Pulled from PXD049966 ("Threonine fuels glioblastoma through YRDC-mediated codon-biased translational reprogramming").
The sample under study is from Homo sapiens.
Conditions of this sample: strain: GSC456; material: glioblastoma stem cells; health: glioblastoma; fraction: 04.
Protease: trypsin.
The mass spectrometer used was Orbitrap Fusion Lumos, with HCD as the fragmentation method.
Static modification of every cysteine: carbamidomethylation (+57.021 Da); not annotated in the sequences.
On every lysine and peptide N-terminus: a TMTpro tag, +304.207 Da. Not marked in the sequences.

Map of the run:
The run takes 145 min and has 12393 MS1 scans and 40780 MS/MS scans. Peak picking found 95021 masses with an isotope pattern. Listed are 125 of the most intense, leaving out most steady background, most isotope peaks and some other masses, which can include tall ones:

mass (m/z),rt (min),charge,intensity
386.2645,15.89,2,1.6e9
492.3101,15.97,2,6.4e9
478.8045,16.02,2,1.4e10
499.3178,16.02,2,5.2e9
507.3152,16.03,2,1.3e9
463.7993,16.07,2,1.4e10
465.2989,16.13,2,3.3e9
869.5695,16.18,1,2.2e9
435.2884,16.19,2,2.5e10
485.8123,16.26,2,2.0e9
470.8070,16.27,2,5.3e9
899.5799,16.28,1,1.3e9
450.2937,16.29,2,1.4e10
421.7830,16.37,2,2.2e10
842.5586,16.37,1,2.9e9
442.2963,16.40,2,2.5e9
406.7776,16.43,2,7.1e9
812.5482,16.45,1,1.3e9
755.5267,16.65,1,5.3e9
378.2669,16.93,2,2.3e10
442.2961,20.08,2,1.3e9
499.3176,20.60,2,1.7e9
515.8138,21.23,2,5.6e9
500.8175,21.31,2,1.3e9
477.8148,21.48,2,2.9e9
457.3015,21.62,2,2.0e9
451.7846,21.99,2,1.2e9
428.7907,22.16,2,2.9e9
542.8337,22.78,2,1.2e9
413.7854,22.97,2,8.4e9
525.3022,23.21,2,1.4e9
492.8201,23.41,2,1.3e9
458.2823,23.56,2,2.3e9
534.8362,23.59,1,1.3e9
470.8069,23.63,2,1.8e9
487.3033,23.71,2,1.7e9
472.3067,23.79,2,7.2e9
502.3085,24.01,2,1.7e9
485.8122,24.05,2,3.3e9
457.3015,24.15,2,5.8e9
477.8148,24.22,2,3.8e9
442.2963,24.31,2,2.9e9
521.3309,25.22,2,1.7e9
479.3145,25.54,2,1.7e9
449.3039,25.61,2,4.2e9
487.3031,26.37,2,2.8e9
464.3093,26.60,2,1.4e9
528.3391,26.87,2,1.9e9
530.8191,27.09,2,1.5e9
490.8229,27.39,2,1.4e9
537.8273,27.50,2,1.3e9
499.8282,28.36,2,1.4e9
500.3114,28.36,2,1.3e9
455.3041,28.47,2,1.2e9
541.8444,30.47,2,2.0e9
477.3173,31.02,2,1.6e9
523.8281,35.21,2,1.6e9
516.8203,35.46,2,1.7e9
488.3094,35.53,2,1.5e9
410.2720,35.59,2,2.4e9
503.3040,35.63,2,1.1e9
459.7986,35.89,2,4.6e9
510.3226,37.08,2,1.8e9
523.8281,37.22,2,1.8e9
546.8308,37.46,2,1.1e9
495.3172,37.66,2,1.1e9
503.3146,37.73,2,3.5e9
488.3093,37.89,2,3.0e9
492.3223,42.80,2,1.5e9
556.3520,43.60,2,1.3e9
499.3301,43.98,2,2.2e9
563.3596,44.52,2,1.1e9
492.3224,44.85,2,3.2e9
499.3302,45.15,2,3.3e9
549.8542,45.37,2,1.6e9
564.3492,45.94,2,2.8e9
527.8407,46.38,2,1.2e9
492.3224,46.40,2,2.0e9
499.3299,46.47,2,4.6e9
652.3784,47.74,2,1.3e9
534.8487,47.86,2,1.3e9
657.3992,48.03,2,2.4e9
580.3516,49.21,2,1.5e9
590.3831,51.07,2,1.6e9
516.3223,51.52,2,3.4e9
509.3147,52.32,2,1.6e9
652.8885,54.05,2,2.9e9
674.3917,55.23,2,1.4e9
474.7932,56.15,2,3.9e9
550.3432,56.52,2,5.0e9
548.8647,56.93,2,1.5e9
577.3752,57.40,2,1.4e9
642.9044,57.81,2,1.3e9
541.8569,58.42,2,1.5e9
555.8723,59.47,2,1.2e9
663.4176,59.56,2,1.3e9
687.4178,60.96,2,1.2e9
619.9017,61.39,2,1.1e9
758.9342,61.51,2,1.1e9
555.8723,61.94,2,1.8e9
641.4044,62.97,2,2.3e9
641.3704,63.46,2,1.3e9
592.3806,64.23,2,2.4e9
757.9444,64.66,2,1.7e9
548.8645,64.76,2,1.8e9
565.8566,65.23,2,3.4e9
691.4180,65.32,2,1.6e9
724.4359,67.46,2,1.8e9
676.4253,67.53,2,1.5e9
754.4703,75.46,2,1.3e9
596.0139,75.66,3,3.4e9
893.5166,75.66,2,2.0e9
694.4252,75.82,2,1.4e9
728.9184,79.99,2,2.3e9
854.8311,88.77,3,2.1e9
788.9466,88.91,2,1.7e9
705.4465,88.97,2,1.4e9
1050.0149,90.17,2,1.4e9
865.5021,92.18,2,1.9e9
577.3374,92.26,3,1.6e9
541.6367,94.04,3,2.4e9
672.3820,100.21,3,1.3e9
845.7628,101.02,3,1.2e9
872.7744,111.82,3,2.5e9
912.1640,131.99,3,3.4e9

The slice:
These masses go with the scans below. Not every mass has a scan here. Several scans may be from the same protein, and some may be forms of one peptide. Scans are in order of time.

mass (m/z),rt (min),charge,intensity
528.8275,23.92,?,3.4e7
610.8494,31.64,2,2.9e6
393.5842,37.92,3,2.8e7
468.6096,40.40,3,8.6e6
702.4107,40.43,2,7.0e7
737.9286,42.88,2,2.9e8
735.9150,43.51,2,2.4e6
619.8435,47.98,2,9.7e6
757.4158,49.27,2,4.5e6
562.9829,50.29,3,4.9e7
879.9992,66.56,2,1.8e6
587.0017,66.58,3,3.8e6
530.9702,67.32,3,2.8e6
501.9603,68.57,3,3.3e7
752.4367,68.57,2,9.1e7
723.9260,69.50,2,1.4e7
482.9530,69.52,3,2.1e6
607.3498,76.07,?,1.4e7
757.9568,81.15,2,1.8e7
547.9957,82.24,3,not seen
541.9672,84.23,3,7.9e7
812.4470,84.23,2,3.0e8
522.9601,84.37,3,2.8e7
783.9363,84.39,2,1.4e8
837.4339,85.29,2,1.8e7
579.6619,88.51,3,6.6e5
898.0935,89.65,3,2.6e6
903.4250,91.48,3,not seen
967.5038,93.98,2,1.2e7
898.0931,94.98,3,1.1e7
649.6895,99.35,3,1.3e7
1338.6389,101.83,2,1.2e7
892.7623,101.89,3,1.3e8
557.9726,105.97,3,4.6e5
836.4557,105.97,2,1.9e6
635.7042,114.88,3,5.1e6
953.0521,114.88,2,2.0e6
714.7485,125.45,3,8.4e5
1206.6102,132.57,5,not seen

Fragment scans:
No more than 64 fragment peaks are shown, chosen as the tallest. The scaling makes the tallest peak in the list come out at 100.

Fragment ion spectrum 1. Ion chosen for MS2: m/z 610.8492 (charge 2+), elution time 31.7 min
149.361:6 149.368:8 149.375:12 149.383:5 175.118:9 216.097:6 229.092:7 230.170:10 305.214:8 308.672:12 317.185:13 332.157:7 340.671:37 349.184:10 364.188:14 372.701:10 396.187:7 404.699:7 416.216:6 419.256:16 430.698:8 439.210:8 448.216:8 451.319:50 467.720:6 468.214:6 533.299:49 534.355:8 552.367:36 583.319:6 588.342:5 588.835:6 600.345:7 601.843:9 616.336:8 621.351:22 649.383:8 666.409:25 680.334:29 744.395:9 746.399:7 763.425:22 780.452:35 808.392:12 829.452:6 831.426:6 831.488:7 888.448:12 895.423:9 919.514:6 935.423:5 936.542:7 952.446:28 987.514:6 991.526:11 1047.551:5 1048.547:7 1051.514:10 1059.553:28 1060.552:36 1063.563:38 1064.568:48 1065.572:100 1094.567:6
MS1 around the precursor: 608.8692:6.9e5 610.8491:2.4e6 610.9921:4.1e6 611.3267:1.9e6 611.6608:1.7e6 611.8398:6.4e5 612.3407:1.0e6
Call: STQPLNTR
Confidence: 0.90
Alternatives: none close
Source protein: Wings apart-like protein homolog (WAPL, Q7Z5K2)
Ion assignments:
  621.351 b3
  601.843 parent-H2O++
  175.118 y1
  305.214 whole tag
  831.488 b5
  600.345 y5
  829.452 y7
  583.319 y5-NH3
Another precursor seems to contribute: NNM[+15.9949]QSGVNNTK, 3+, precursor 610.99. Ions: y1 451.319, b2 533.299, y2 552.367, y3 666.409, b3 680.334, y4 780.452, b4 808.392, b5 895.423, y6 936.542, b6 952.446, b7 1051.514

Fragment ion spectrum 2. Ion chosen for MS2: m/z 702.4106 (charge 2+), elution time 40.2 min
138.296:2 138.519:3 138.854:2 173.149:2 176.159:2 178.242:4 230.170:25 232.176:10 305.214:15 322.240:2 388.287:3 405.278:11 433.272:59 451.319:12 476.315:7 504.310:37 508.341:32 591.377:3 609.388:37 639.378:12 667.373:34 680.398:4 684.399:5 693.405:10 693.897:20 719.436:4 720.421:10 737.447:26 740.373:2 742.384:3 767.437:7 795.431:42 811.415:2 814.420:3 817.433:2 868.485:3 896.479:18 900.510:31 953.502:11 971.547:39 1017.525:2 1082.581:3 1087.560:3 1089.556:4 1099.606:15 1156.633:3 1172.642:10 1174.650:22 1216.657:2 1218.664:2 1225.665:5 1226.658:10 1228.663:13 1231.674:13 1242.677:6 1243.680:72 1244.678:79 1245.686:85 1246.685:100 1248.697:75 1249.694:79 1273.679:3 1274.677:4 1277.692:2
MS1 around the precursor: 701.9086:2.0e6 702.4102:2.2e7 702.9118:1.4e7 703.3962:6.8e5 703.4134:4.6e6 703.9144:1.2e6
Call: QAYQTGK
Confidence: 0.99
Alternatives: none close
Source protein: Endoplasmin (HSP90B1, P14625) (or a close relative)
Ion assignments:
  433.272 b1
  795.431 b4
  971.547 y6
  609.388 y3
  504.310 b2
  667.373 b3
  508.341 y2
  900.510 y5
  737.447 y4
  693.897 parent-NH3++
  896.479 b5
  305.214 whole tag
  451.319 y1
  639.378 a3
  405.278 a1
  953.502 b6
  720.421 y4-NH3
  693.405 parent-H2O++
  767.437 a4
  476.315 a2
  719.436 y4-H2O
  868.485 a5
  591.377 y3-H2O

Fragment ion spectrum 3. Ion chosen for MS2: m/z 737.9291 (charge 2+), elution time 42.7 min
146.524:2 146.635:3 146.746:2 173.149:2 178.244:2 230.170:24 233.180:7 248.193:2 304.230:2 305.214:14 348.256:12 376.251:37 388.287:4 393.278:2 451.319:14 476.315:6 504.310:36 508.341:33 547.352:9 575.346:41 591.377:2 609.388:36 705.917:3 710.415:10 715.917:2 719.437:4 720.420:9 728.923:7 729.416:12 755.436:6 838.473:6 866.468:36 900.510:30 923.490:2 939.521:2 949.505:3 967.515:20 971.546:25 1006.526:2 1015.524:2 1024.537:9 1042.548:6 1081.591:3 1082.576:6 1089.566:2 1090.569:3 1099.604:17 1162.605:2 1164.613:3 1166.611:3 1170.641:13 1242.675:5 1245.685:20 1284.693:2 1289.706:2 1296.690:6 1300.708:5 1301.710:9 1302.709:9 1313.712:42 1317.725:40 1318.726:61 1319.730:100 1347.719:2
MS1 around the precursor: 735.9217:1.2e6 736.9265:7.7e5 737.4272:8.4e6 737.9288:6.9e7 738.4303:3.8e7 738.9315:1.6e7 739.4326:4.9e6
Against scan 2, the neutral mass is about 71.04 Da heavier. Recurring here: that scan's y1, y2, y3, y5 and y6. Shifted by that mass: scan 2's b1 to 504.310 (b2 here), b2 to 575.346 (b3 here), b4 to 866.468 (b5 here), b5 to 967.515 (b6 here), b6 to 1024.537 (b7 here).
Call: AQAYQTGK
Confidence: 0.99
Alternatives: none close
Source protein: Endoplasmin (HSP90B1, P14625) (or a close relative)
Ion assignments:
  575.346 b3
  376.251 b1
  504.310 b2
  609.388 y3
  866.468 b5
  508.341 y2
  900.510 y5
  971.546 y6
  967.515 b6
  1099.604 y7
  451.319 y1
  305.214 whole tag
  729.416 parent-NH3++
  348.256 a1
  720.420 y4-NH3
  547.352 a3
  1024.537 b7
  728.923 parent-H2O++
  838.473 a5
  476.315 a2
  1082.576 y7-NH3
  719.437 y4-H2O
  949.505 b6-H2O
  1081.591 y7-H2O
  939.521 a6
  1006.526 b7-H2O
  591.377 y3-H2O

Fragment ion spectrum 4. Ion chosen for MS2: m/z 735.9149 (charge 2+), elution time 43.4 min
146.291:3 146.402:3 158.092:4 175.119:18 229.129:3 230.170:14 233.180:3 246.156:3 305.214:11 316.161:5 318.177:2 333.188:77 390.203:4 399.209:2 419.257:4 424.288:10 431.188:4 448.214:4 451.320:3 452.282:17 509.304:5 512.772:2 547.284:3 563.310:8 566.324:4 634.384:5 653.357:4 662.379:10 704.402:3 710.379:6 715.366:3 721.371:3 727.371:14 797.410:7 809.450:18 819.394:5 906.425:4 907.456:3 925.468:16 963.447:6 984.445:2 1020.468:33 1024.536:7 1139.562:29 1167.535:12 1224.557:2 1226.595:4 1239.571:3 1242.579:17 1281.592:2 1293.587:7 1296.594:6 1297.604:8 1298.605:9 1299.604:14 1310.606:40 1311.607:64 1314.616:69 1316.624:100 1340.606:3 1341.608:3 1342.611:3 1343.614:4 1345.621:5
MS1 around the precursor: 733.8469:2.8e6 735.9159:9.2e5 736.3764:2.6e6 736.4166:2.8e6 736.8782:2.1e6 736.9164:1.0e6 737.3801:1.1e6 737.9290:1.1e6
Call: NGSVPTCK
Confidence: 0.90
Alternatives: none close
Source protein: Unconventional myosin-Ib (MYO1B, O43795)
Ion assignments:
  809.450 y4
  305.214 whole tag
  662.379 b4
  563.310 b3
  634.384 a4
  419.257 b1
  451.320 y1
Another precursor seems to contribute: FGGSGSQVDSAR, 2+, precursor 736.38. Ions: y1 175.119, y2 246.156, y3 333.188, y4 448.214, b2 509.304, y5 547.284, b3 566.324, b4 653.357, b5 710.379, b6 797.410, y8 819.394, y9 906.425, b7 925.468, y10 963.447, y11 1020.468, b8 1024.536, b9 1139.562, b10 1226.595

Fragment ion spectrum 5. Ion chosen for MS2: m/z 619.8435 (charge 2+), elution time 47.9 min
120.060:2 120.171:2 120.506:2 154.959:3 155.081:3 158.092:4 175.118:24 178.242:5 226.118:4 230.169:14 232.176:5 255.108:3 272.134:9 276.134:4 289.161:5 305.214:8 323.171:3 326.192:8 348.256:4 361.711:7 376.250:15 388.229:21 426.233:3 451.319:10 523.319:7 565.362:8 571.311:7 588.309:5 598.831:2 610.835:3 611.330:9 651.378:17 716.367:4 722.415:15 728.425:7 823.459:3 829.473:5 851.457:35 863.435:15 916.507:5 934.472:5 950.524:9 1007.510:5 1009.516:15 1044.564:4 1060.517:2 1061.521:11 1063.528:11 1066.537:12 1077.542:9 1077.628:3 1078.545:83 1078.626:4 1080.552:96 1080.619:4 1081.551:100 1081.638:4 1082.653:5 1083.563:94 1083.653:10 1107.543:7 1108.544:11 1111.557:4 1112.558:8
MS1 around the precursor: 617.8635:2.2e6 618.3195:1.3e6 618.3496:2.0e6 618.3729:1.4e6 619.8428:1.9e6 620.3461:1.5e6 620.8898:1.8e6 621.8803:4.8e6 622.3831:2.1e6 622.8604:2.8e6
Call: AFQAEVNR
Confidence: 0.99
Alternatives: none close
Source protein: Endoplasmin (HSP90B1, P14625)
Ion assignments:
  851.457 b5
  175.118 y1
  388.229 y3
  651.378 b3
  376.250 b1
  863.435 y7
  722.415 b4
  272.134 y2-NH3
  950.524 b6
  611.330 parent-NH3++
  305.214 whole tag
  523.319 b2
  588.309 y5
  289.161 y2
  716.367 y6
  348.256 a1
  158.092 y1-NH3
  610.835 parent-H2O++
  823.459 a5

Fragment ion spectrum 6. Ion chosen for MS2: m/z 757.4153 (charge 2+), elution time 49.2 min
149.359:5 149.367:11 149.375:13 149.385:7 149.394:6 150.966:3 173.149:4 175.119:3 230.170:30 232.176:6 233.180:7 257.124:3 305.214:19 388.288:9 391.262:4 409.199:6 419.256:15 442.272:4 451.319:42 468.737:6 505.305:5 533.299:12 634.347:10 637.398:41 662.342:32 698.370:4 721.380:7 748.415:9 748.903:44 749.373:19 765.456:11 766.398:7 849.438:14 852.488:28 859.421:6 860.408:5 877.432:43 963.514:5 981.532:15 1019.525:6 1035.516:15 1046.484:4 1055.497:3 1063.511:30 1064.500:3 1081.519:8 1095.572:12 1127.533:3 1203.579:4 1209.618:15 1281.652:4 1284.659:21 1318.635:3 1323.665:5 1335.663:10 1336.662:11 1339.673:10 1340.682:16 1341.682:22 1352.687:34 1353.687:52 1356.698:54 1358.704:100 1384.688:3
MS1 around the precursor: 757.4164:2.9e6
Call: NNESQWK
Confidence: 0.99
Alternatives: none close
Source protein: Ubiquitin conjugation factor E4 B (UBE4B, O95155)
Ion assignments:
  748.903 parent-NH3++
  877.432 b5
  451.319 y1
  637.398 y2
  662.342 b3
  1063.511 b6
  852.488 y4
  305.214 whole tag
  749.373 b4
  1035.516 a6
  419.256 b1
  981.532 y5
  849.438 a5
  533.299 b2
  1095.572 y6
  765.456 y3
  634.347 a3
  748.415 parent-H2O++
  721.380 a4
  859.421 b5-H2O
  963.514 y5-H2O
  860.408 b5-NH3
  505.305 a2
  391.262 a1
  1046.484 b6-NH3

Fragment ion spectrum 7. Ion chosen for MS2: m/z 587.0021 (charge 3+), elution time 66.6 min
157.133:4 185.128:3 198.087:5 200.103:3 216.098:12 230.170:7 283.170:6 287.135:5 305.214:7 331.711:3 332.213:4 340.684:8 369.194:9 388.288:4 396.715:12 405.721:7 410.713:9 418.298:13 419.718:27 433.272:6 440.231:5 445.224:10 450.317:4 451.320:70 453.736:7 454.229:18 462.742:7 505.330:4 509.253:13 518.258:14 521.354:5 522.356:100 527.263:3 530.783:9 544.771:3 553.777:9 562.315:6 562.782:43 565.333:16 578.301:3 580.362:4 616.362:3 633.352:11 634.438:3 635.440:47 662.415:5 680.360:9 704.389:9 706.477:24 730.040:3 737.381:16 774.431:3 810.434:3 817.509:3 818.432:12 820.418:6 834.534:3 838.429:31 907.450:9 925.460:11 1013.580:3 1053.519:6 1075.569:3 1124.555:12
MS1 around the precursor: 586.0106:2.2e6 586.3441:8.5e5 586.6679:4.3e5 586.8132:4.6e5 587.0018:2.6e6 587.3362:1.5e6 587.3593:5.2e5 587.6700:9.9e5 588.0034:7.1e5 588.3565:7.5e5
Call: LM[+15.9949]DGTSQALAK
Confidence: 0.99
Alternatives: none close
Source protein: Wings apart-like protein homolog (WAPL, Q7Z5K2)
Ion assignments:
  522.356 y2
  451.320 y1
  635.440 y3
  838.429 b5
  706.477 y4
  737.381 b4
  565.333 b2
  418.298 b1
  216.098 internal-SQ
  1124.555 b8
  925.460 b6
  907.450 b6-H2O
  680.360 b3
  305.214 whole tag
  820.418 b5-H2O
  1053.519 b7
  287.135 internal-SQA
  198.087 internal-SQ-H2O
  157.133 internal-AL-CO
  505.330 y2-NH3
  774.431 b5-CH4SO
  810.434 a5
  817.509 y5-NH3
  200.103 internal-QA
  616.362 b3-CH4SO
  834.534 y5
  185.128 internal-AL

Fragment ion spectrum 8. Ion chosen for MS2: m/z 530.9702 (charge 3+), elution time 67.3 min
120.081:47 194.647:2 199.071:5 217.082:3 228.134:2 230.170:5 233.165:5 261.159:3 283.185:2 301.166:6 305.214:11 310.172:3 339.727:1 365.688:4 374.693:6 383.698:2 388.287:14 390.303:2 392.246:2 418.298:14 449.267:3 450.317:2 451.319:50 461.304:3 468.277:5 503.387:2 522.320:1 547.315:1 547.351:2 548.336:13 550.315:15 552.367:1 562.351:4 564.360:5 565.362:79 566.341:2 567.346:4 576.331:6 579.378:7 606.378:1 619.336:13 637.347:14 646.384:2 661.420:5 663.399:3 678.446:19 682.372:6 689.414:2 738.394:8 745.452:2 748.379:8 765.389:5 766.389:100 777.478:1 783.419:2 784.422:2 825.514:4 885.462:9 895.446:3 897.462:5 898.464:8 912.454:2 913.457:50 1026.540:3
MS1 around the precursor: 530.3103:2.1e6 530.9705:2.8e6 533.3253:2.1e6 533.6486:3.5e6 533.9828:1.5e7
Call: SGTSEFLNK
Confidence: 0.99
Alternatives: none close
Source protein: Endoplasmin (HSP90B1, P14625)
Ion assignments:
  766.389 b5
  565.362 y2
  913.457 b6
  451.319 y1
  120.081 immonium F
  678.446 y3
  550.315 b3
  637.347 b4
  619.336 b4-H2O
  548.336 y2-NH3
  305.214 whole tag
  885.462 a6
  738.394 a5
  748.379 b5-H2O
  199.071 internal-SE-H2O
  233.165 internal-FL-CO
  661.420 y3-NH3
  825.514 y4
  895.446 b6-H2O
  217.082 internal-SE
  449.267 b2
  1026.540 b7
  261.159 internal-FL
  228.134 internal-LN
  392.246 b1
  547.351 y2-H2O
  283.185 y2++
  522.320 a3
  339.727 y3++

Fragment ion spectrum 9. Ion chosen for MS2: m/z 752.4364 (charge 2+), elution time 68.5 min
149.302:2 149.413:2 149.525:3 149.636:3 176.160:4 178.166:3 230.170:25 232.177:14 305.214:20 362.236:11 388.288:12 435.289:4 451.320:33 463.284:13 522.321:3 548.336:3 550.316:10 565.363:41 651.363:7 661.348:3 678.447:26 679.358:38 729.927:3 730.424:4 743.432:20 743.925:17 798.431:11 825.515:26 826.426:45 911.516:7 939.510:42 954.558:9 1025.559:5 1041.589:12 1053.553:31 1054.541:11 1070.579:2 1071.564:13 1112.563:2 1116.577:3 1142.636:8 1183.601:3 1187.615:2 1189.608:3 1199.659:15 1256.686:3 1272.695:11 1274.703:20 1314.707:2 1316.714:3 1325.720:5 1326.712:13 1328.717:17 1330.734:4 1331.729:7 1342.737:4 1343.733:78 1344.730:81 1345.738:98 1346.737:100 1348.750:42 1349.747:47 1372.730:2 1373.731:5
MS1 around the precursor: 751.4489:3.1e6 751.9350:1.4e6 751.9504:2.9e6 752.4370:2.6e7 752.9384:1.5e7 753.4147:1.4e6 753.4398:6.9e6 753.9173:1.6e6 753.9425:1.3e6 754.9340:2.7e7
Relative to scan 8, the neutral mass is about 87.03 Da lighter. Shared peaks include scan 8's y1, y2, y3 and y4. Moved by the same mass: that scan's b2 to 362.236 (b1 here), b3 to 463.284 (b2 here), b4 to 550.316 (b3 here), b5 to 679.358 (b4 here), b6 to 826.426 (b5 here).
Call: GTSEFLNK
Confidence: 0.99
Alternatives: none close
Source protein: Endoplasmin (HSP90B1, P14625)
Ion assignments:
  826.426 b5
  939.510 b6
  565.363 y2
  679.358 b4
  451.320 y1
  1053.553 b7
  678.447 y3
  825.515 y4
  305.214 whole tag
  743.432 parent-H2O++
  743.925 parent-NH3++
  463.284 b2
  1041.589 y6
  362.236 b1
  798.431 a5
  550.316 b3
  954.558 y5
  1142.636 y7
  651.363 a4
  911.516 a6
  1025.559 a7
  435.289 a2
  548.336 y2-NH3
  661.348 b4-H2O
  522.321 a3

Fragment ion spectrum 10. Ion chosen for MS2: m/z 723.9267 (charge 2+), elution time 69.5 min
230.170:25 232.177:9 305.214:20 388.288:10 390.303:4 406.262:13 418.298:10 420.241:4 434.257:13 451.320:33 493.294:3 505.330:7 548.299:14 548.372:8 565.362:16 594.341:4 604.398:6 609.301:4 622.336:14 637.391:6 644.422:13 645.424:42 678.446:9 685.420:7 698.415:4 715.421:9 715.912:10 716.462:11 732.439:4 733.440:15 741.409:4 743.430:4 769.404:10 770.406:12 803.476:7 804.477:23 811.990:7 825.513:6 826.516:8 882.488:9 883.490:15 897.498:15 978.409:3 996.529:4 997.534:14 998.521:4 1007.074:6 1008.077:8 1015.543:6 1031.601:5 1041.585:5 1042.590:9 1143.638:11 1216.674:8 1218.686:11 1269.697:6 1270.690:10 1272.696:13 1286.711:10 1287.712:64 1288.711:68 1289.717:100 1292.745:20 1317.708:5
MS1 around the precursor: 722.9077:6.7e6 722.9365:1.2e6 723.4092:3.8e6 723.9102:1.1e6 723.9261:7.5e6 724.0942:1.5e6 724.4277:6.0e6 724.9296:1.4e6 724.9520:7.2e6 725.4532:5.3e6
Against scan 9, the neutral mass is about 57.02 Da lighter. The peaks in common include scan 9's y1, y2, y3, y4 and y6. Moved by the same mass: that scan's b2 to 406.262 (b1 here), b3 to 493.294 (b2 here), b4 to 622.336 (b3 here), b5 to 769.404 (b4 here), b6 to 882.488 (b5 here).
Call: TSEFLNK
Confidence: 0.99
Alternatives: none close
Source protein: Endoplasmin (HSP90B1, P14625)
Ion assignments:
  451.320 y1
  305.214 whole tag
  565.362 y2
  622.336 b3
  406.262 b1
  769.404 b4
  882.488 b5
  678.446 y3
  825.513 y4
  1041.585 y6
  996.529 b6
  741.409 a4
  594.341 a3
  493.294 b2

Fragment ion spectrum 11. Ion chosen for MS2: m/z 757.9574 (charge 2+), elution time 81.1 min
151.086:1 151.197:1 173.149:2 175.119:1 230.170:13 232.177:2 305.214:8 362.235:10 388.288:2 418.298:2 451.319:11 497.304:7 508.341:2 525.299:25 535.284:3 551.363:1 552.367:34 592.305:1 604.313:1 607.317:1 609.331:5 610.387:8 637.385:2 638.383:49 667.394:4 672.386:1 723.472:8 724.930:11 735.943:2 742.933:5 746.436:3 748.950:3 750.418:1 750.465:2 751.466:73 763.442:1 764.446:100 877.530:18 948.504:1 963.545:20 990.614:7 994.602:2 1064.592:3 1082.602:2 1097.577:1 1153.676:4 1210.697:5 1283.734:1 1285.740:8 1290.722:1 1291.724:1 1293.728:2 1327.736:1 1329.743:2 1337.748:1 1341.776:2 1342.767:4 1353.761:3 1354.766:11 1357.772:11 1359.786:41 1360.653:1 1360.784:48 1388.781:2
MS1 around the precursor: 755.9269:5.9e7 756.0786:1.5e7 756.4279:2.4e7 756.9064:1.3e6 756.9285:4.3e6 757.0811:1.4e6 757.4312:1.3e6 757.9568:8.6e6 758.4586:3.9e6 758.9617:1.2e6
Call: GYLLPDTK
Confidence: 0.99
Alternatives: none close
Source protein: Endoplasmin (HSP90B1, P14625)
Ion assignments:
  764.446 y4
  751.466 b4
  638.383 b3
  552.367 y2
  525.299 b2
  963.545 b6
  877.530 y5
  451.319 y1
  362.235 b1
  305.214 whole tag
  610.387 a3
  723.472 a4
  497.304 a2
  990.614 y6
  667.394 y3
  1153.676 y7
  748.950 parent-H2O++
  746.436 y4-H2O
  1064.592 b7

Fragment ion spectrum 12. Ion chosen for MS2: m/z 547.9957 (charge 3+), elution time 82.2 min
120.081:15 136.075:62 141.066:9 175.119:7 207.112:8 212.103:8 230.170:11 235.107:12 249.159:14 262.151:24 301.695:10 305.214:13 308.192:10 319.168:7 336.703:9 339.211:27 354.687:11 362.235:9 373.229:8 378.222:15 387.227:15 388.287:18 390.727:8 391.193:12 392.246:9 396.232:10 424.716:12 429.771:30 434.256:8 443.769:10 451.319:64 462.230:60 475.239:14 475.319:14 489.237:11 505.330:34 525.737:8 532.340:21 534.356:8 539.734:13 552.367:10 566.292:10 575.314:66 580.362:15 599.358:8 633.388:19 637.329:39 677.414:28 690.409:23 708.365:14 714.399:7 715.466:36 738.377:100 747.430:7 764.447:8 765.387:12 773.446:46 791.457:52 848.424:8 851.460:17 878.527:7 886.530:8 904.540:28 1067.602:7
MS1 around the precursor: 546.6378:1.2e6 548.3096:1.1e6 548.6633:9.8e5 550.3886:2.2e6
Call: SLPIYSPEK
Confidence: 0.99
Alternatives: none close
Source protein: Unconventional myosin-Ib (MYO1B, O43795)
Ion assignments:
  451.319 y1
  136.075 immonium Y
  715.466 b4
  505.330 b2
  677.414 y3
  339.211 y3++
  580.362 y2
  305.214 whole tag
  392.246 b1
  764.447 y4
  878.527 b5

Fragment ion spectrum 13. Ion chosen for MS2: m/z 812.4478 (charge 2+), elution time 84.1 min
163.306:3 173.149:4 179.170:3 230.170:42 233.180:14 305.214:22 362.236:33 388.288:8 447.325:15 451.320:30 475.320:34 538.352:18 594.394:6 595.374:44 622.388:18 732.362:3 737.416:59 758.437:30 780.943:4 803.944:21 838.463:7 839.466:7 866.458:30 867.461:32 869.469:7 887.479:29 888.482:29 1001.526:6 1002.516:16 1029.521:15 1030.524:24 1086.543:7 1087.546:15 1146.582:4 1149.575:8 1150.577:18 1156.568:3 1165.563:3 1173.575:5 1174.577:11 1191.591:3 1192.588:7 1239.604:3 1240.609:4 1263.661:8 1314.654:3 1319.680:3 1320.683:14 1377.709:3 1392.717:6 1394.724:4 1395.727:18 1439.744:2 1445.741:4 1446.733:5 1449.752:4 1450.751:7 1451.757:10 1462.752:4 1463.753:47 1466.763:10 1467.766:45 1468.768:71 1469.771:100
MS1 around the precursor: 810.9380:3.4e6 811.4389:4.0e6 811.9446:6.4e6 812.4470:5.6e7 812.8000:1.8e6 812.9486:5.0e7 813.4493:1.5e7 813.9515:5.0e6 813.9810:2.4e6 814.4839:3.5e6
Call: GLFDEYGSK
Confidence: 0.99
Alternatives: none close
Source protein: Endoplasmin (HSP90B1, P14625) (or a close relative)
Ion assignments:
  737.416 b4
  595.374 y3
  475.320 b2
  362.236 b1
  867.461 b5 M+1
  758.437 y4
  451.320 y1
  866.458 b5
  888.482 y5 M+1
  887.479 y5
  305.214 whole tag
  538.352 y2
  622.388 b3
  1002.516 y6
  447.325 a2
  1029.521 b6
  1149.575 y7
  1086.543 b7
  869.469 y5-H2O
  839.466 a5 M+1
  838.463 a5
  594.394 a3
  1001.526 a6
  1173.575 b8

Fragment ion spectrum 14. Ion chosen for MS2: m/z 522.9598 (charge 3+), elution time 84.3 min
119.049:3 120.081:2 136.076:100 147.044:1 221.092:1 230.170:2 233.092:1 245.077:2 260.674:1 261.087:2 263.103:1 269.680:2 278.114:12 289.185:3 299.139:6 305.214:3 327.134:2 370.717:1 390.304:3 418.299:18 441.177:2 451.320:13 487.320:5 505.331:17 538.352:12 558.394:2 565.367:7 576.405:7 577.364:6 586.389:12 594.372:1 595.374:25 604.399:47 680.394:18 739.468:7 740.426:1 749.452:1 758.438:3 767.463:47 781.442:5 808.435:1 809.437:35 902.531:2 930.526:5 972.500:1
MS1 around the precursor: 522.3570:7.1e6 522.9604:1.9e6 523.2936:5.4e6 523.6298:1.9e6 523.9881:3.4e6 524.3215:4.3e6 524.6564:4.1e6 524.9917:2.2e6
Against scan 13, the neutral mass is about 57.02 Da lighter. The peaks in common include that scan's y1, y2, y3 and y4. Shifted by that mass: that scan's b2 to 418.299 (b1 here), b3 to 565.367 (b2 here), b4 to 680.394 (b3 here), b5 to 809.437 (b4 here), b6 to 972.500 (b5 here).
Call: LFDEYGSK
Confidence: 0.99
Alternatives: none close
Source protein: Endoplasmin (HSP90B1, P14625) (or a close relative)
Ion assignments:
  136.076 immonium Y
  809.437 b4
  595.374 y3
  418.299 b1
  680.394 b3
  451.320 y1
  538.352 y2
  565.367 b2
  577.364 y3-H2O
  781.442 a4
  390.304 a1
  289.185 y3-H2O++
  305.214 whole tag
  758.438 y4
  245.077 internal-DE
  269.680 y2++
  120.081 immonium F
  260.674 y2-H2O++
  370.717 y4-H2O++
  972.500 b5
  263.103 internal-FD
  221.092 internal-YG
  740.426 y4-H2O

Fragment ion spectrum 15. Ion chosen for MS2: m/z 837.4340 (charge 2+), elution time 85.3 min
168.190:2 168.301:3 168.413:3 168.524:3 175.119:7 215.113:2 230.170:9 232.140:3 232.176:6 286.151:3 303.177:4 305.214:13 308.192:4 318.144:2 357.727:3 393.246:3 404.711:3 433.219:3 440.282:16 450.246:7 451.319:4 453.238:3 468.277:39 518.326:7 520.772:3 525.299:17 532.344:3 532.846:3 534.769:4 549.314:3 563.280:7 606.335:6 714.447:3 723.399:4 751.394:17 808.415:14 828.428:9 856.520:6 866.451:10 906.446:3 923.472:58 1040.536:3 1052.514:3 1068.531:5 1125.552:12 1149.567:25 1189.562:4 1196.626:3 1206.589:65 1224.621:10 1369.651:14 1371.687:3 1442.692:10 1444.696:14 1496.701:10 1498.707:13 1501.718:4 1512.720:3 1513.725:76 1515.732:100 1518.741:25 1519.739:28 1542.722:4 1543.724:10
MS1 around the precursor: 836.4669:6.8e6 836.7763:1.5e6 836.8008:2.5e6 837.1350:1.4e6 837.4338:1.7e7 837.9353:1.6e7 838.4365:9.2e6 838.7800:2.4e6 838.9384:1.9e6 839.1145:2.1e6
Call: YGPEGPYGVFAGR
Confidence: 0.99
Alternatives: none close
Source protein: Membrane-associated progesterone receptor component 1 (PGRMC1, O00264)
Ion assignments:
  1206.589 y12
  923.472 y9
  468.277 b1
  1149.567 y11
  525.299 b2
  751.394 b4
  440.282 a1
  808.415 b5
  305.214 whole tag
  1125.552 b8
  1224.621 b9
  866.451 y8
  828.428 parent-H2O++
  175.119 y1
  450.246 y4
  606.335 y6
  1068.531 b7
  1189.562 y12-NH3
  303.177 y3
  723.399 a4
  1371.687 b10
  1052.514 y10
  906.446 y9-NH3
  433.219 y4-NH3
  286.151 y3-NH3
  1196.626 a9
  1040.536 a7
  232.140 y2
  549.314 y5
  215.113 y2-NH3
  318.144 internal-GPY

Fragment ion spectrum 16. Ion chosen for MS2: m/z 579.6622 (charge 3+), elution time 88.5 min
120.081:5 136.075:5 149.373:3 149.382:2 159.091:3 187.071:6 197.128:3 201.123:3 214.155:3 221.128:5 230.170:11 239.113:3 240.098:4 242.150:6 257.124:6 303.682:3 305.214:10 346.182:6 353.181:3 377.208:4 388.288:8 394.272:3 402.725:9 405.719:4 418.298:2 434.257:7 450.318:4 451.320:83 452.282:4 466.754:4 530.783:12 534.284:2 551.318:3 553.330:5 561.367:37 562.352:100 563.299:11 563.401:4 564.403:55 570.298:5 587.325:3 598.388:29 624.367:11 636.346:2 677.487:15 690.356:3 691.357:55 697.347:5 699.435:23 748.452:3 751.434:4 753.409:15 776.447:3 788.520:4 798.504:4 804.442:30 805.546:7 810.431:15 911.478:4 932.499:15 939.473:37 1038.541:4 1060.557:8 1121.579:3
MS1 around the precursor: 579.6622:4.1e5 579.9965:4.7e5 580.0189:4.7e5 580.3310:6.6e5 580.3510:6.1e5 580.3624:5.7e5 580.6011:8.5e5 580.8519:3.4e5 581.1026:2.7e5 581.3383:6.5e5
Call: FTAEGEVTFK
Confidence: 0.99
Alternatives: none close
Source protein: Endoplasmin (HSP90B1, P14625) (or a close relative)
Ion assignments:
  451.320 y1
  939.473 b6
  598.388 y2
  699.435 y3
  753.409 b4
  810.431 b5
  624.367 b3
  305.214 whole tag
  120.081 immonium F
  553.330 b2
  1038.541 b7
  911.478 a6
  452.282 b1
  798.504 y4
  1121.579 b8-H2O

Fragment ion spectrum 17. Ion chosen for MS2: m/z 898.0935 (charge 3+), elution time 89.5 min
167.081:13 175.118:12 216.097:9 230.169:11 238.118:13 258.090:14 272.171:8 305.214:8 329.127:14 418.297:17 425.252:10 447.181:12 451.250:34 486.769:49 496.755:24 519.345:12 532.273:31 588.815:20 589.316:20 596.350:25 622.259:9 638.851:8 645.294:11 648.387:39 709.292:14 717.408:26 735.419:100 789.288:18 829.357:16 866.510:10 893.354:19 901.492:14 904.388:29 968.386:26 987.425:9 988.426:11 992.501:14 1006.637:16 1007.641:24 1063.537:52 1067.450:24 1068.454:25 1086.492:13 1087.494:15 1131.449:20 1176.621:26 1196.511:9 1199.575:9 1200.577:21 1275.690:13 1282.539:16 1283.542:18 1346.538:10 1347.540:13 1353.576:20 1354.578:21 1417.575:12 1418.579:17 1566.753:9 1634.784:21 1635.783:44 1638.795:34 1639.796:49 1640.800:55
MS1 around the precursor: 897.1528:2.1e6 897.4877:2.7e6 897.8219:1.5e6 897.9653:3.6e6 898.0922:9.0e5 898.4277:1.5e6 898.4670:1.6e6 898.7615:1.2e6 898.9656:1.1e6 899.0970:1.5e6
Call: LTESPCALVASQYGW[+15.9949]SGNM[+15.9949]ER
Confidence: 0.75
Alternatives: none close
Source protein: Endoplasmin (HSP90B1, P14625), if the peptide is right
Ion assignments:
  735.419 b4
  1063.537 b7
  648.387 b3
  904.388 y8-CH4SO
  1176.621 b8
  968.386 y8
  717.408 b4-H2O
  1068.454 y9-CH4SO M+1
  1067.450 y9-CH4SO
  1354.578 y12-CH4SO M+1
  1131.449 y9
  1353.576 y12-CH4SO
  893.354 y7-H2O
  1283.542 y11-CH4SO M+1
  1418.579 y12 M+1
  418.297 b1
  1282.539 y11-CH4SO
  992.501 b6
  329.127 internal-PCA
  709.292 y6
  1275.690 b9
  1347.540 y11 M+1
  1417.575 y12
  175.118 y1
  519.345 b2
  447.181 y7-H2O++
  645.294 y6-CH4SO
  1346.538 y11
  622.259 y5
  305.214 whole tag

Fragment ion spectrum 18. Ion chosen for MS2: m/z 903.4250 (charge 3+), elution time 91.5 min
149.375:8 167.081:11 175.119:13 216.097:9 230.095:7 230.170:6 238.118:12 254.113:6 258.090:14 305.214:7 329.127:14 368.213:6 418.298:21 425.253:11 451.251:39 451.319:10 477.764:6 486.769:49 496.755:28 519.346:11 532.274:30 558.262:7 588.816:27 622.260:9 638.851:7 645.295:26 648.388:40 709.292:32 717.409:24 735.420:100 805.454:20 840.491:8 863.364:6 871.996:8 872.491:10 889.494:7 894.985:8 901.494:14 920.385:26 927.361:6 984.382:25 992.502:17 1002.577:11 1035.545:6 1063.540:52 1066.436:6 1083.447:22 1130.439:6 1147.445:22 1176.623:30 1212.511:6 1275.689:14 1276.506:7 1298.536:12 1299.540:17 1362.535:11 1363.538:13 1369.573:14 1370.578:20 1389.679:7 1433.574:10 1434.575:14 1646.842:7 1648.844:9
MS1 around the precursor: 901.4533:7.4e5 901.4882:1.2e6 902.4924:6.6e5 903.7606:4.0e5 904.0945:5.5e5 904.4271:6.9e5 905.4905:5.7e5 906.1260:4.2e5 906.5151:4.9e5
Call: LTESPCALVASQYGW[+31.9898]SGNM[+15.9949]ER
Confidence: 0.90
Alternatives: none close
Source protein: Endoplasmin (HSP90B1, P14625)
Ion assignments:
  735.420 b4
  1063.540 b7
  648.388 b3
  709.292 y6
  1176.623 b8
  645.295 y6-CH4SO
  920.385 y8-CH4SO
  984.382 y8
  717.409 b4-H2O
  1083.447 y9-CH4SO
  1147.445 y9
  418.298 b1
  1370.578 y12-CH4SO M+1
  992.502 b6
  1299.540 y11-CH4SO M+1
  1275.689 b9
  329.127 internal-PCA
  258.090 internal-PC
  1434.575 y12 M+1
  1369.573 y12-CH4SO
  175.119 y1
  1363.538 y11 M+1
  1298.536 y11-CH4SO
  1362.535 y11
  519.346 b2
  1433.574 y12
  216.097 internal-SQ
  622.260 y5
  305.214 whole tag
  558.262 y5-CH4SO
  230.095 internal-PC-CO
  1035.545 a7
  927.361 y7
  863.364 y7-CH4SO

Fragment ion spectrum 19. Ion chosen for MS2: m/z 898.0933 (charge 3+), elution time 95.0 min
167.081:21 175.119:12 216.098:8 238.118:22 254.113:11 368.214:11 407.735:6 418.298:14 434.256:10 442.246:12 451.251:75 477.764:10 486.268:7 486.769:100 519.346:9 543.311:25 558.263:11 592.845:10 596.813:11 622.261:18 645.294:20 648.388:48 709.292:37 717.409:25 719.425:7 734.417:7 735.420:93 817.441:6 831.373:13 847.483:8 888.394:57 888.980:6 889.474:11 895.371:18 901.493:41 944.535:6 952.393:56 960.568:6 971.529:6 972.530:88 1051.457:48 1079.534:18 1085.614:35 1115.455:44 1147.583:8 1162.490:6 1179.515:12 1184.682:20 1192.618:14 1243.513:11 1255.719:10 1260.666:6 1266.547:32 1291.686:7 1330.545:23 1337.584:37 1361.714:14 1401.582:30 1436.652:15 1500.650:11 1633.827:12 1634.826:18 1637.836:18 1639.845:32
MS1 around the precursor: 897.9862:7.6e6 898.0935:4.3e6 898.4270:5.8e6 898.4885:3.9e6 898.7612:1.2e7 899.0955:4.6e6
Compared with scan 18, the neutral mass is about 16.00 Da lighter. Recurring here: that scan's b1, b2, b3, b4, y1, y5 and y6.
Call: LTESP[+15.9949]CALVASQYGWSGNM[+15.9949]ER
Confidence: 0.75
Alternatives: none close
Source protein: Endoplasmin (HSP90B1, P14625), if the peptide is right
Ion assignments:
  735.420 b4
  888.394 y8-CH4SO
  952.393 y8
  1051.457 y9-CH4SO
  648.388 b3
  1115.455 y9
  1337.584 y12-CH4SO
  709.292 y6
  1266.547 y11-CH4SO
  1401.582 y12
  717.409 b4-H2O
  1330.545 y11
  645.294 y6-CH4SO
  1079.534 b7
  622.261 y5
  895.371 y7
  1436.652 y13-CH4SO
  1192.618 b8
  418.298 b1
  831.373 y7-CH4SO
  175.119 y1
  1179.515 y10-CH4SO
  1243.513 y10
  558.263 y5-CH4SO
  1500.650 y13
  519.346 b2
  1291.686 b9

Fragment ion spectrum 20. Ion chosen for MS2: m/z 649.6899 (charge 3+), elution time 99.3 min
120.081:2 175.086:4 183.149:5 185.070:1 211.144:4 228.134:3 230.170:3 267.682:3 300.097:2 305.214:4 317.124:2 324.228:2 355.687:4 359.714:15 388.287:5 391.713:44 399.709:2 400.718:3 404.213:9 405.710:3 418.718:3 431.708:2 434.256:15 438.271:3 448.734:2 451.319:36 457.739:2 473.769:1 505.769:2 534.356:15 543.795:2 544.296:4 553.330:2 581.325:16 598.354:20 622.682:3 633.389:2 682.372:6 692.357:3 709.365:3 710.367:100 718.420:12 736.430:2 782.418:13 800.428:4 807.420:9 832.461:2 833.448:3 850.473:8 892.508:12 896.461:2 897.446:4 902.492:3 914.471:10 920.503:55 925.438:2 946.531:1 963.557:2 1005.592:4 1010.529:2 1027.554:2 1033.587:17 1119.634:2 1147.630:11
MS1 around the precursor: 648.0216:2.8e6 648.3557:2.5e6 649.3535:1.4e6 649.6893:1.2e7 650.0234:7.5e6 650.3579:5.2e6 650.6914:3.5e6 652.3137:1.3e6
Call: EFEPLLNW[+15.9949]M[+15.9949]K
Confidence: 0.90
Alternatives: none close
Source protein: Endoplasmin (HSP90B1, P14625)
Ion assignments:
  710.367 b3
  920.503 b5
  451.319 y1
  598.354 y2
  1033.587 b6
  581.325 b2
  534.356 y2-CH4SO
  434.256 b1
  782.418 y3-H2O
  892.508 a5
  1147.630 b7
  914.471 y4
  807.420 b4
  850.473 y4-CH4SO
  682.372 a3
  183.149 internal-PL-CO
  305.214 whole tag
  211.144 internal-PL
  1005.592 a6
  897.446 y4-NH3
  800.428 y3
  902.492 b5-H2O
  400.718 y3++
  692.357 b3-H2O
  228.134 internal-LN
  438.271 internal-PLLN
  1119.634 a7
  317.124 internal-NW[+15.9949]
  505.769 y5-NH3++
  896.461 y4-H2O
  736.430 y3-CH4SO
  1010.529 y5-NH3
  457.739 y4++
  120.081 immonium F
  553.330 a2
  324.228 internal-PLL
  1027.554 y5
  963.557 y5-CH4SO

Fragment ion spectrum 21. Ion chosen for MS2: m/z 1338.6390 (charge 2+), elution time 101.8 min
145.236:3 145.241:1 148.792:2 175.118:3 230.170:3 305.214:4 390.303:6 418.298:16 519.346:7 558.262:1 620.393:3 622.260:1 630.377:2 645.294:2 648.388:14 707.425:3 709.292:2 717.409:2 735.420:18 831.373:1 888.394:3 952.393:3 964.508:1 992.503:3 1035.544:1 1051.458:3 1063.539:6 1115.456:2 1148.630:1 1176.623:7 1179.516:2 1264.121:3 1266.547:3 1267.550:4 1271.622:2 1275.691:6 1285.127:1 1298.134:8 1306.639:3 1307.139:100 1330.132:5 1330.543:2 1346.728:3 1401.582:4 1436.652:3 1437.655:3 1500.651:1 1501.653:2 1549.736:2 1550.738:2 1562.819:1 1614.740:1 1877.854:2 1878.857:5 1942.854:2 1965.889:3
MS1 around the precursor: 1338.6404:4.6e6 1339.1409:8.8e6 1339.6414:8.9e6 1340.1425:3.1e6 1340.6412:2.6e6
Against scan 18, this peptide measures about 31.99 Da lighter. Recurring here: that scan's b4, b6, b7, b8, b9, y1, y5 and y6. Shifted by that mass: that scan's y8 to 952.393, y9 to 1115.456, y11 to 1330.543, y12 to 1401.582.
Call: LTESPCALVASQYGWSGNM[+15.9949]ER
Confidence: 0.99
Alternatives: none close
Source protein: Endoplasmin (HSP90B1, P14625)
Ion assignments:
  735.420 b4
  418.298 b1
  648.388 b3
  519.346 b2
  1176.623 b8
  1275.691 b9
  390.303 a1
  1063.539 b7
  1330.132 parent-NH3++
  305.214 whole tag
  1267.550 y11-CH4SO M+1
  1401.582 y12
  888.394 y8-CH4SO
  707.425 a4
  1437.655 y13-CH4SO M+1
  1266.547 y11-CH4SO
  992.503 b6
  1346.728 b10
  1306.639 parent-CH4SO++
  1051.458 y9-CH4SO
  952.393 y8
  620.393 a3
  175.118 y1
  1436.652 y13-CH4SO
  645.294 y6-CH4SO
  1877.854 y17-CH4SO
  709.292 y6
  1550.738 y14-CH4SO M+1
  717.409 b4-H2O
  1501.653 y13 M+1
  630.377 b3-H2O
  1330.543 y11
  1115.456 y9
  1179.516 y10-CH4SO
  1549.736 y14-CH4SO
  1035.544 a7
  1500.651 y13
  622.260 y5
  558.262 y5-CH4SO
  831.373 y7-CH4SO
  1148.630 a8
  964.508 a6

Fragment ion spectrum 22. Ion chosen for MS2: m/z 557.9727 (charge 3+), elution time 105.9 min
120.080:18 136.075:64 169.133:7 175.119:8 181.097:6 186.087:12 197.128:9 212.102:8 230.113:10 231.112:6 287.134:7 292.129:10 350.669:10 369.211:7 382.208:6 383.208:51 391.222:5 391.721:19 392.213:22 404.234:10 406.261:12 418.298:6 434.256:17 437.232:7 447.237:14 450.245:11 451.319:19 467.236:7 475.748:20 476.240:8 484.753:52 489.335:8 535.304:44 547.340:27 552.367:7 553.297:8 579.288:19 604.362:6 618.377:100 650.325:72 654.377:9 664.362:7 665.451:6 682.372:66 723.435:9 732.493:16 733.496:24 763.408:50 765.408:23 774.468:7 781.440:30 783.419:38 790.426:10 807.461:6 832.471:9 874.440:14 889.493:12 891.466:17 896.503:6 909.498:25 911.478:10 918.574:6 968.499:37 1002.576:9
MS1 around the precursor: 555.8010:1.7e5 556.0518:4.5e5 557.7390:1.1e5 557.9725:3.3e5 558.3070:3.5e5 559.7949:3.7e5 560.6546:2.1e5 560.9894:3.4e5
Call: ELAYQIAEQFR
Confidence: 0.99
Alternatives: none close
Source protein: Probable ATP-dependent RNA helicase DDX49 (DDX49, Q9Y6V7)
Ion assignments:
  618.377 b3
  650.325 y5
  136.075 immonium Y
  763.408 y6
  781.440 b4
  547.340 b2
  909.498 b5
  579.288 y4
  120.080 immonium F
  891.466 y7
  434.256 b1
  874.440 y7-NH3
  406.261 a1
  450.245 y3
  292.129 internal-YQ
  175.119 y1
  437.232 y7-H2O++
  382.208 y6++

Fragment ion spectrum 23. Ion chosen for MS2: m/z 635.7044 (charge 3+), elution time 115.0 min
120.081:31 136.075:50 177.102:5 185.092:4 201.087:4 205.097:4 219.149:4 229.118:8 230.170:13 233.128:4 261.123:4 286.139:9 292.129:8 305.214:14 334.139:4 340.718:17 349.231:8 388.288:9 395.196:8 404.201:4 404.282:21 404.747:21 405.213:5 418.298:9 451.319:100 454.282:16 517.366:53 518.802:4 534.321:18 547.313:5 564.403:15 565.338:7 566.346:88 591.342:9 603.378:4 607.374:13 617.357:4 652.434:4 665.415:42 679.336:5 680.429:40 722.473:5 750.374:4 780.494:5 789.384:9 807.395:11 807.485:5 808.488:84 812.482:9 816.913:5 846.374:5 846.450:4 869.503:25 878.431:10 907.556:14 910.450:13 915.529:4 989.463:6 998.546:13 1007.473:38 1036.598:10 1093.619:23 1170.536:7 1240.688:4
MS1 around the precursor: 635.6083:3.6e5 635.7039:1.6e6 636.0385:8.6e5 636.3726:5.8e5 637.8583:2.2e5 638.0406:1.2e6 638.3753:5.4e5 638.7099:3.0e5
Call: VLYQVEGFVDK
Confidence: 0.99
Alternatives: none close
Source protein: Unconventional myosin-Ib (MYO1B, O43795)
Ion assignments:
  451.319 y1
  566.346 y2
  808.488 b4
  517.366 b2
  136.075 immonium Y
  665.415 y3
  680.429 b3
  120.081 immonium F
  869.503 y5
  1093.619 b7
  404.282 b1
  907.556 b5
  305.214 whole tag
  998.546 y6
  1036.598 b6
  812.482 y4
  286.139 internal-VEG
  292.129 internal-YQ
  229.118 internal-VE
  405.213 internal-LYQ
  177.102 internal-GF-CO
  780.494 a4
  652.434 a3
  205.097 internal-GF
  334.139 internal-EGF
  1240.688 b8

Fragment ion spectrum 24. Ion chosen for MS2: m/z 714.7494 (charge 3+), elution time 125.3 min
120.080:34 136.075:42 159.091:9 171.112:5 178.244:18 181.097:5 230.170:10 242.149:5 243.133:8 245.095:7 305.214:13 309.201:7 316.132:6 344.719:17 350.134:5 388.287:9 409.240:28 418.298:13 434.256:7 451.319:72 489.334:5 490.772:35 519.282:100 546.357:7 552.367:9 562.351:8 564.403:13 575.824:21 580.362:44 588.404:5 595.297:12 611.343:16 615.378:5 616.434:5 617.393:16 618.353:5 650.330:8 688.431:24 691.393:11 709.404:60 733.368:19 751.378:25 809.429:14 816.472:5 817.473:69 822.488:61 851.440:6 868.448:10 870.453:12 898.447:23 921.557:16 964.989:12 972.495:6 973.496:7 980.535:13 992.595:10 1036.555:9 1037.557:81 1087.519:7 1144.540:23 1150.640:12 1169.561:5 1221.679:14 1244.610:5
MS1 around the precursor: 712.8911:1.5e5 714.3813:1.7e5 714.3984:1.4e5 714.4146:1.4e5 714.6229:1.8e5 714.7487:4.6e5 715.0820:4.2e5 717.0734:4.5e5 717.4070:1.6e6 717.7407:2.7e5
Call: IQAAEYGLAVLEEK
Confidence: 0.99
Alternatives: none close
Source protein: Protein bicaudal D homolog 2 (BICD2, Q8TD16)
Ion assignments:
  1037.557 b7
  451.319 y1
  817.473 b5
  822.488 y4
  709.404 y3
  580.362 y2
  136.075 immonium Y
  688.431 b4
  617.393 b3
  921.557 y5
  1221.679 b9
  980.535 b6
  418.298 b1
  305.214 whole tag
  1150.640 b8
  691.393 y3-H2O
  992.595 y6
  562.351 y2-H2O
  243.133 internal-LE
  546.357 b2
  350.134 internal-EYG
  171.112 internal-GL
  242.149 internal-GLA

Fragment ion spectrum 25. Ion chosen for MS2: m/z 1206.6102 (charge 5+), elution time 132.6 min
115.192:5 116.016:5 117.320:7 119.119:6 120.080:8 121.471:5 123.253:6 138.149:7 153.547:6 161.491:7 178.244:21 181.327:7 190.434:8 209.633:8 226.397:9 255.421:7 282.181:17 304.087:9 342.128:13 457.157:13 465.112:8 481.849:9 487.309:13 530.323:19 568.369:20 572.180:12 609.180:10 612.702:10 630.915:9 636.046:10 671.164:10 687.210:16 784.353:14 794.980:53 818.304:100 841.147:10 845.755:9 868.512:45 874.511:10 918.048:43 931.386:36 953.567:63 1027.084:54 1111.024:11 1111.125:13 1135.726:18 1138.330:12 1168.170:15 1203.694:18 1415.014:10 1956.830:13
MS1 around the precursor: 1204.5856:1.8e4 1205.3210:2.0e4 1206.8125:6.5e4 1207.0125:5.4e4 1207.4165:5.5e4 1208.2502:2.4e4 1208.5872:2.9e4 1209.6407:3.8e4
Call: no peptide assigned

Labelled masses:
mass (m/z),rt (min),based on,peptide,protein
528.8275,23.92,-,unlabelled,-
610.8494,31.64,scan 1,STQPLNTR,WAPL
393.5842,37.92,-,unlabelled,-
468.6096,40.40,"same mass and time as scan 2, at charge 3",QAYQTGK,HSP90B1 (or a close relative)
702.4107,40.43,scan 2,QAYQTGK,HSP90B1 (or a close relative)
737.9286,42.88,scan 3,AQAYQTGK,HSP90B1 (or a close relative)
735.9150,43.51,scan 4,NGSVPTCK,MYO1B
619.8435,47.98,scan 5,AFQAEVNR,HSP90B1
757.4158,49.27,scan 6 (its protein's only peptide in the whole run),NNESQWK,UBE4B (rests on one peptide)
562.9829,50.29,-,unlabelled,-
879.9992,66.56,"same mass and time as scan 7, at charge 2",LM[+15.9949]DGTSQALAK,WAPL
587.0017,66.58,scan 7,LM[+15.9949]DGTSQALAK,WAPL
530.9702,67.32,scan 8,SGTSEFLNK,HSP90B1
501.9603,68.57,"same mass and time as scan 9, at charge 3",GTSEFLNK,HSP90B1
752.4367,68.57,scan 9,GTSEFLNK,HSP90B1
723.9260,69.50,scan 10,TSEFLNK,HSP90B1
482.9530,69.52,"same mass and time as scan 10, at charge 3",TSEFLNK,HSP90B1
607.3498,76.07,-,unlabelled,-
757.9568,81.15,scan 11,GYLLPDTK,HSP90B1
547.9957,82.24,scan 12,SLPIYSPEK,MYO1B
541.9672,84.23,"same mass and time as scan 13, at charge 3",GLFDEYGSK,HSP90B1 (or a close relative)
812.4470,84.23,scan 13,GLFDEYGSK,HSP90B1 (or a close relative)
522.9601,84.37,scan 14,LFDEYGSK,HSP90B1 (or a close relative)
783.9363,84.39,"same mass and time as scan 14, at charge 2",LFDEYGSK,HSP90B1 (or a close relative)
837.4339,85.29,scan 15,YGPEGPYGVFAGR,PGRMC1
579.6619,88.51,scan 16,FTAEGEVTFK,HSP90B1 (or a close relative)
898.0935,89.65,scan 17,LTESPCALVASQYGW[+15.9949]SGNM[+15.9949]ER (uncertain),"HSP90B1, if the peptide is right"
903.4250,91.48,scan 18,LTESPCALVASQYGW[+31.9898]SGNM[+15.9949]ER,HSP90B1
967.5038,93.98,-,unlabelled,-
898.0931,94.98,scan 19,LTESP[+15.9949]CALVASQYGWSGNM[+15.9949]ER (uncertain),"HSP90B1, if the peptide is right"
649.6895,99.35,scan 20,EFEPLLNW[+15.9949]M[+15.9949]K,HSP90B1
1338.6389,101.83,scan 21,LTESPCALVASQYGWSGNM[+15.9949]ER,HSP90B1
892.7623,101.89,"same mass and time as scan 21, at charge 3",LTESPCALVASQYGWSGNM[+15.9949]ER,HSP90B1
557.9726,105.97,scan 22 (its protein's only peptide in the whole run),ELAYQIAEQFR,DDX49 (rests on one peptide)
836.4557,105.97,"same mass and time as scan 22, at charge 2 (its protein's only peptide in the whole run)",ELAYQIAEQFR,DDX49 (rests on one peptide)
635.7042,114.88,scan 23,VLYQVEGFVDK,MYO1B
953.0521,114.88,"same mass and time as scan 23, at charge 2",VLYQVEGFVDK,MYO1B
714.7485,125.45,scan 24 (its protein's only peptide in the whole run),IQAAEYGLAVLEEK,BICD2 (rests on one peptide)
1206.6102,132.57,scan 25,unlabelled,-

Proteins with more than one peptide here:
- Scans 1 and 7: 2 peptides of Wings apart-like protein homolog (WAPL, Q7Z5K2). These scans cover residues 314-324 and 667-674 of its 1190 residues.
- Scans 2, 3, 5, 8, 9, 10, 11, 13, 14, 16, 18, 20 and 21: 12 peptides of Endoplasmin (HSP90B1, P14625). These scans cover residues 77-84, 169-177, 375-384, 396-404, 614-623, 640-660, 664-671 and 726-733 of its 803 residues. 5 of the peptides could also come from a close relative. Scans 17 and 19 may belong here too.
- Scans 4, 12 and 23: 3 peptides of Unconventional myosin-Ib (MYO1B, O43795). These scans cover residues 60-68, 519-529 and 1117-1124 of its 1136 residues.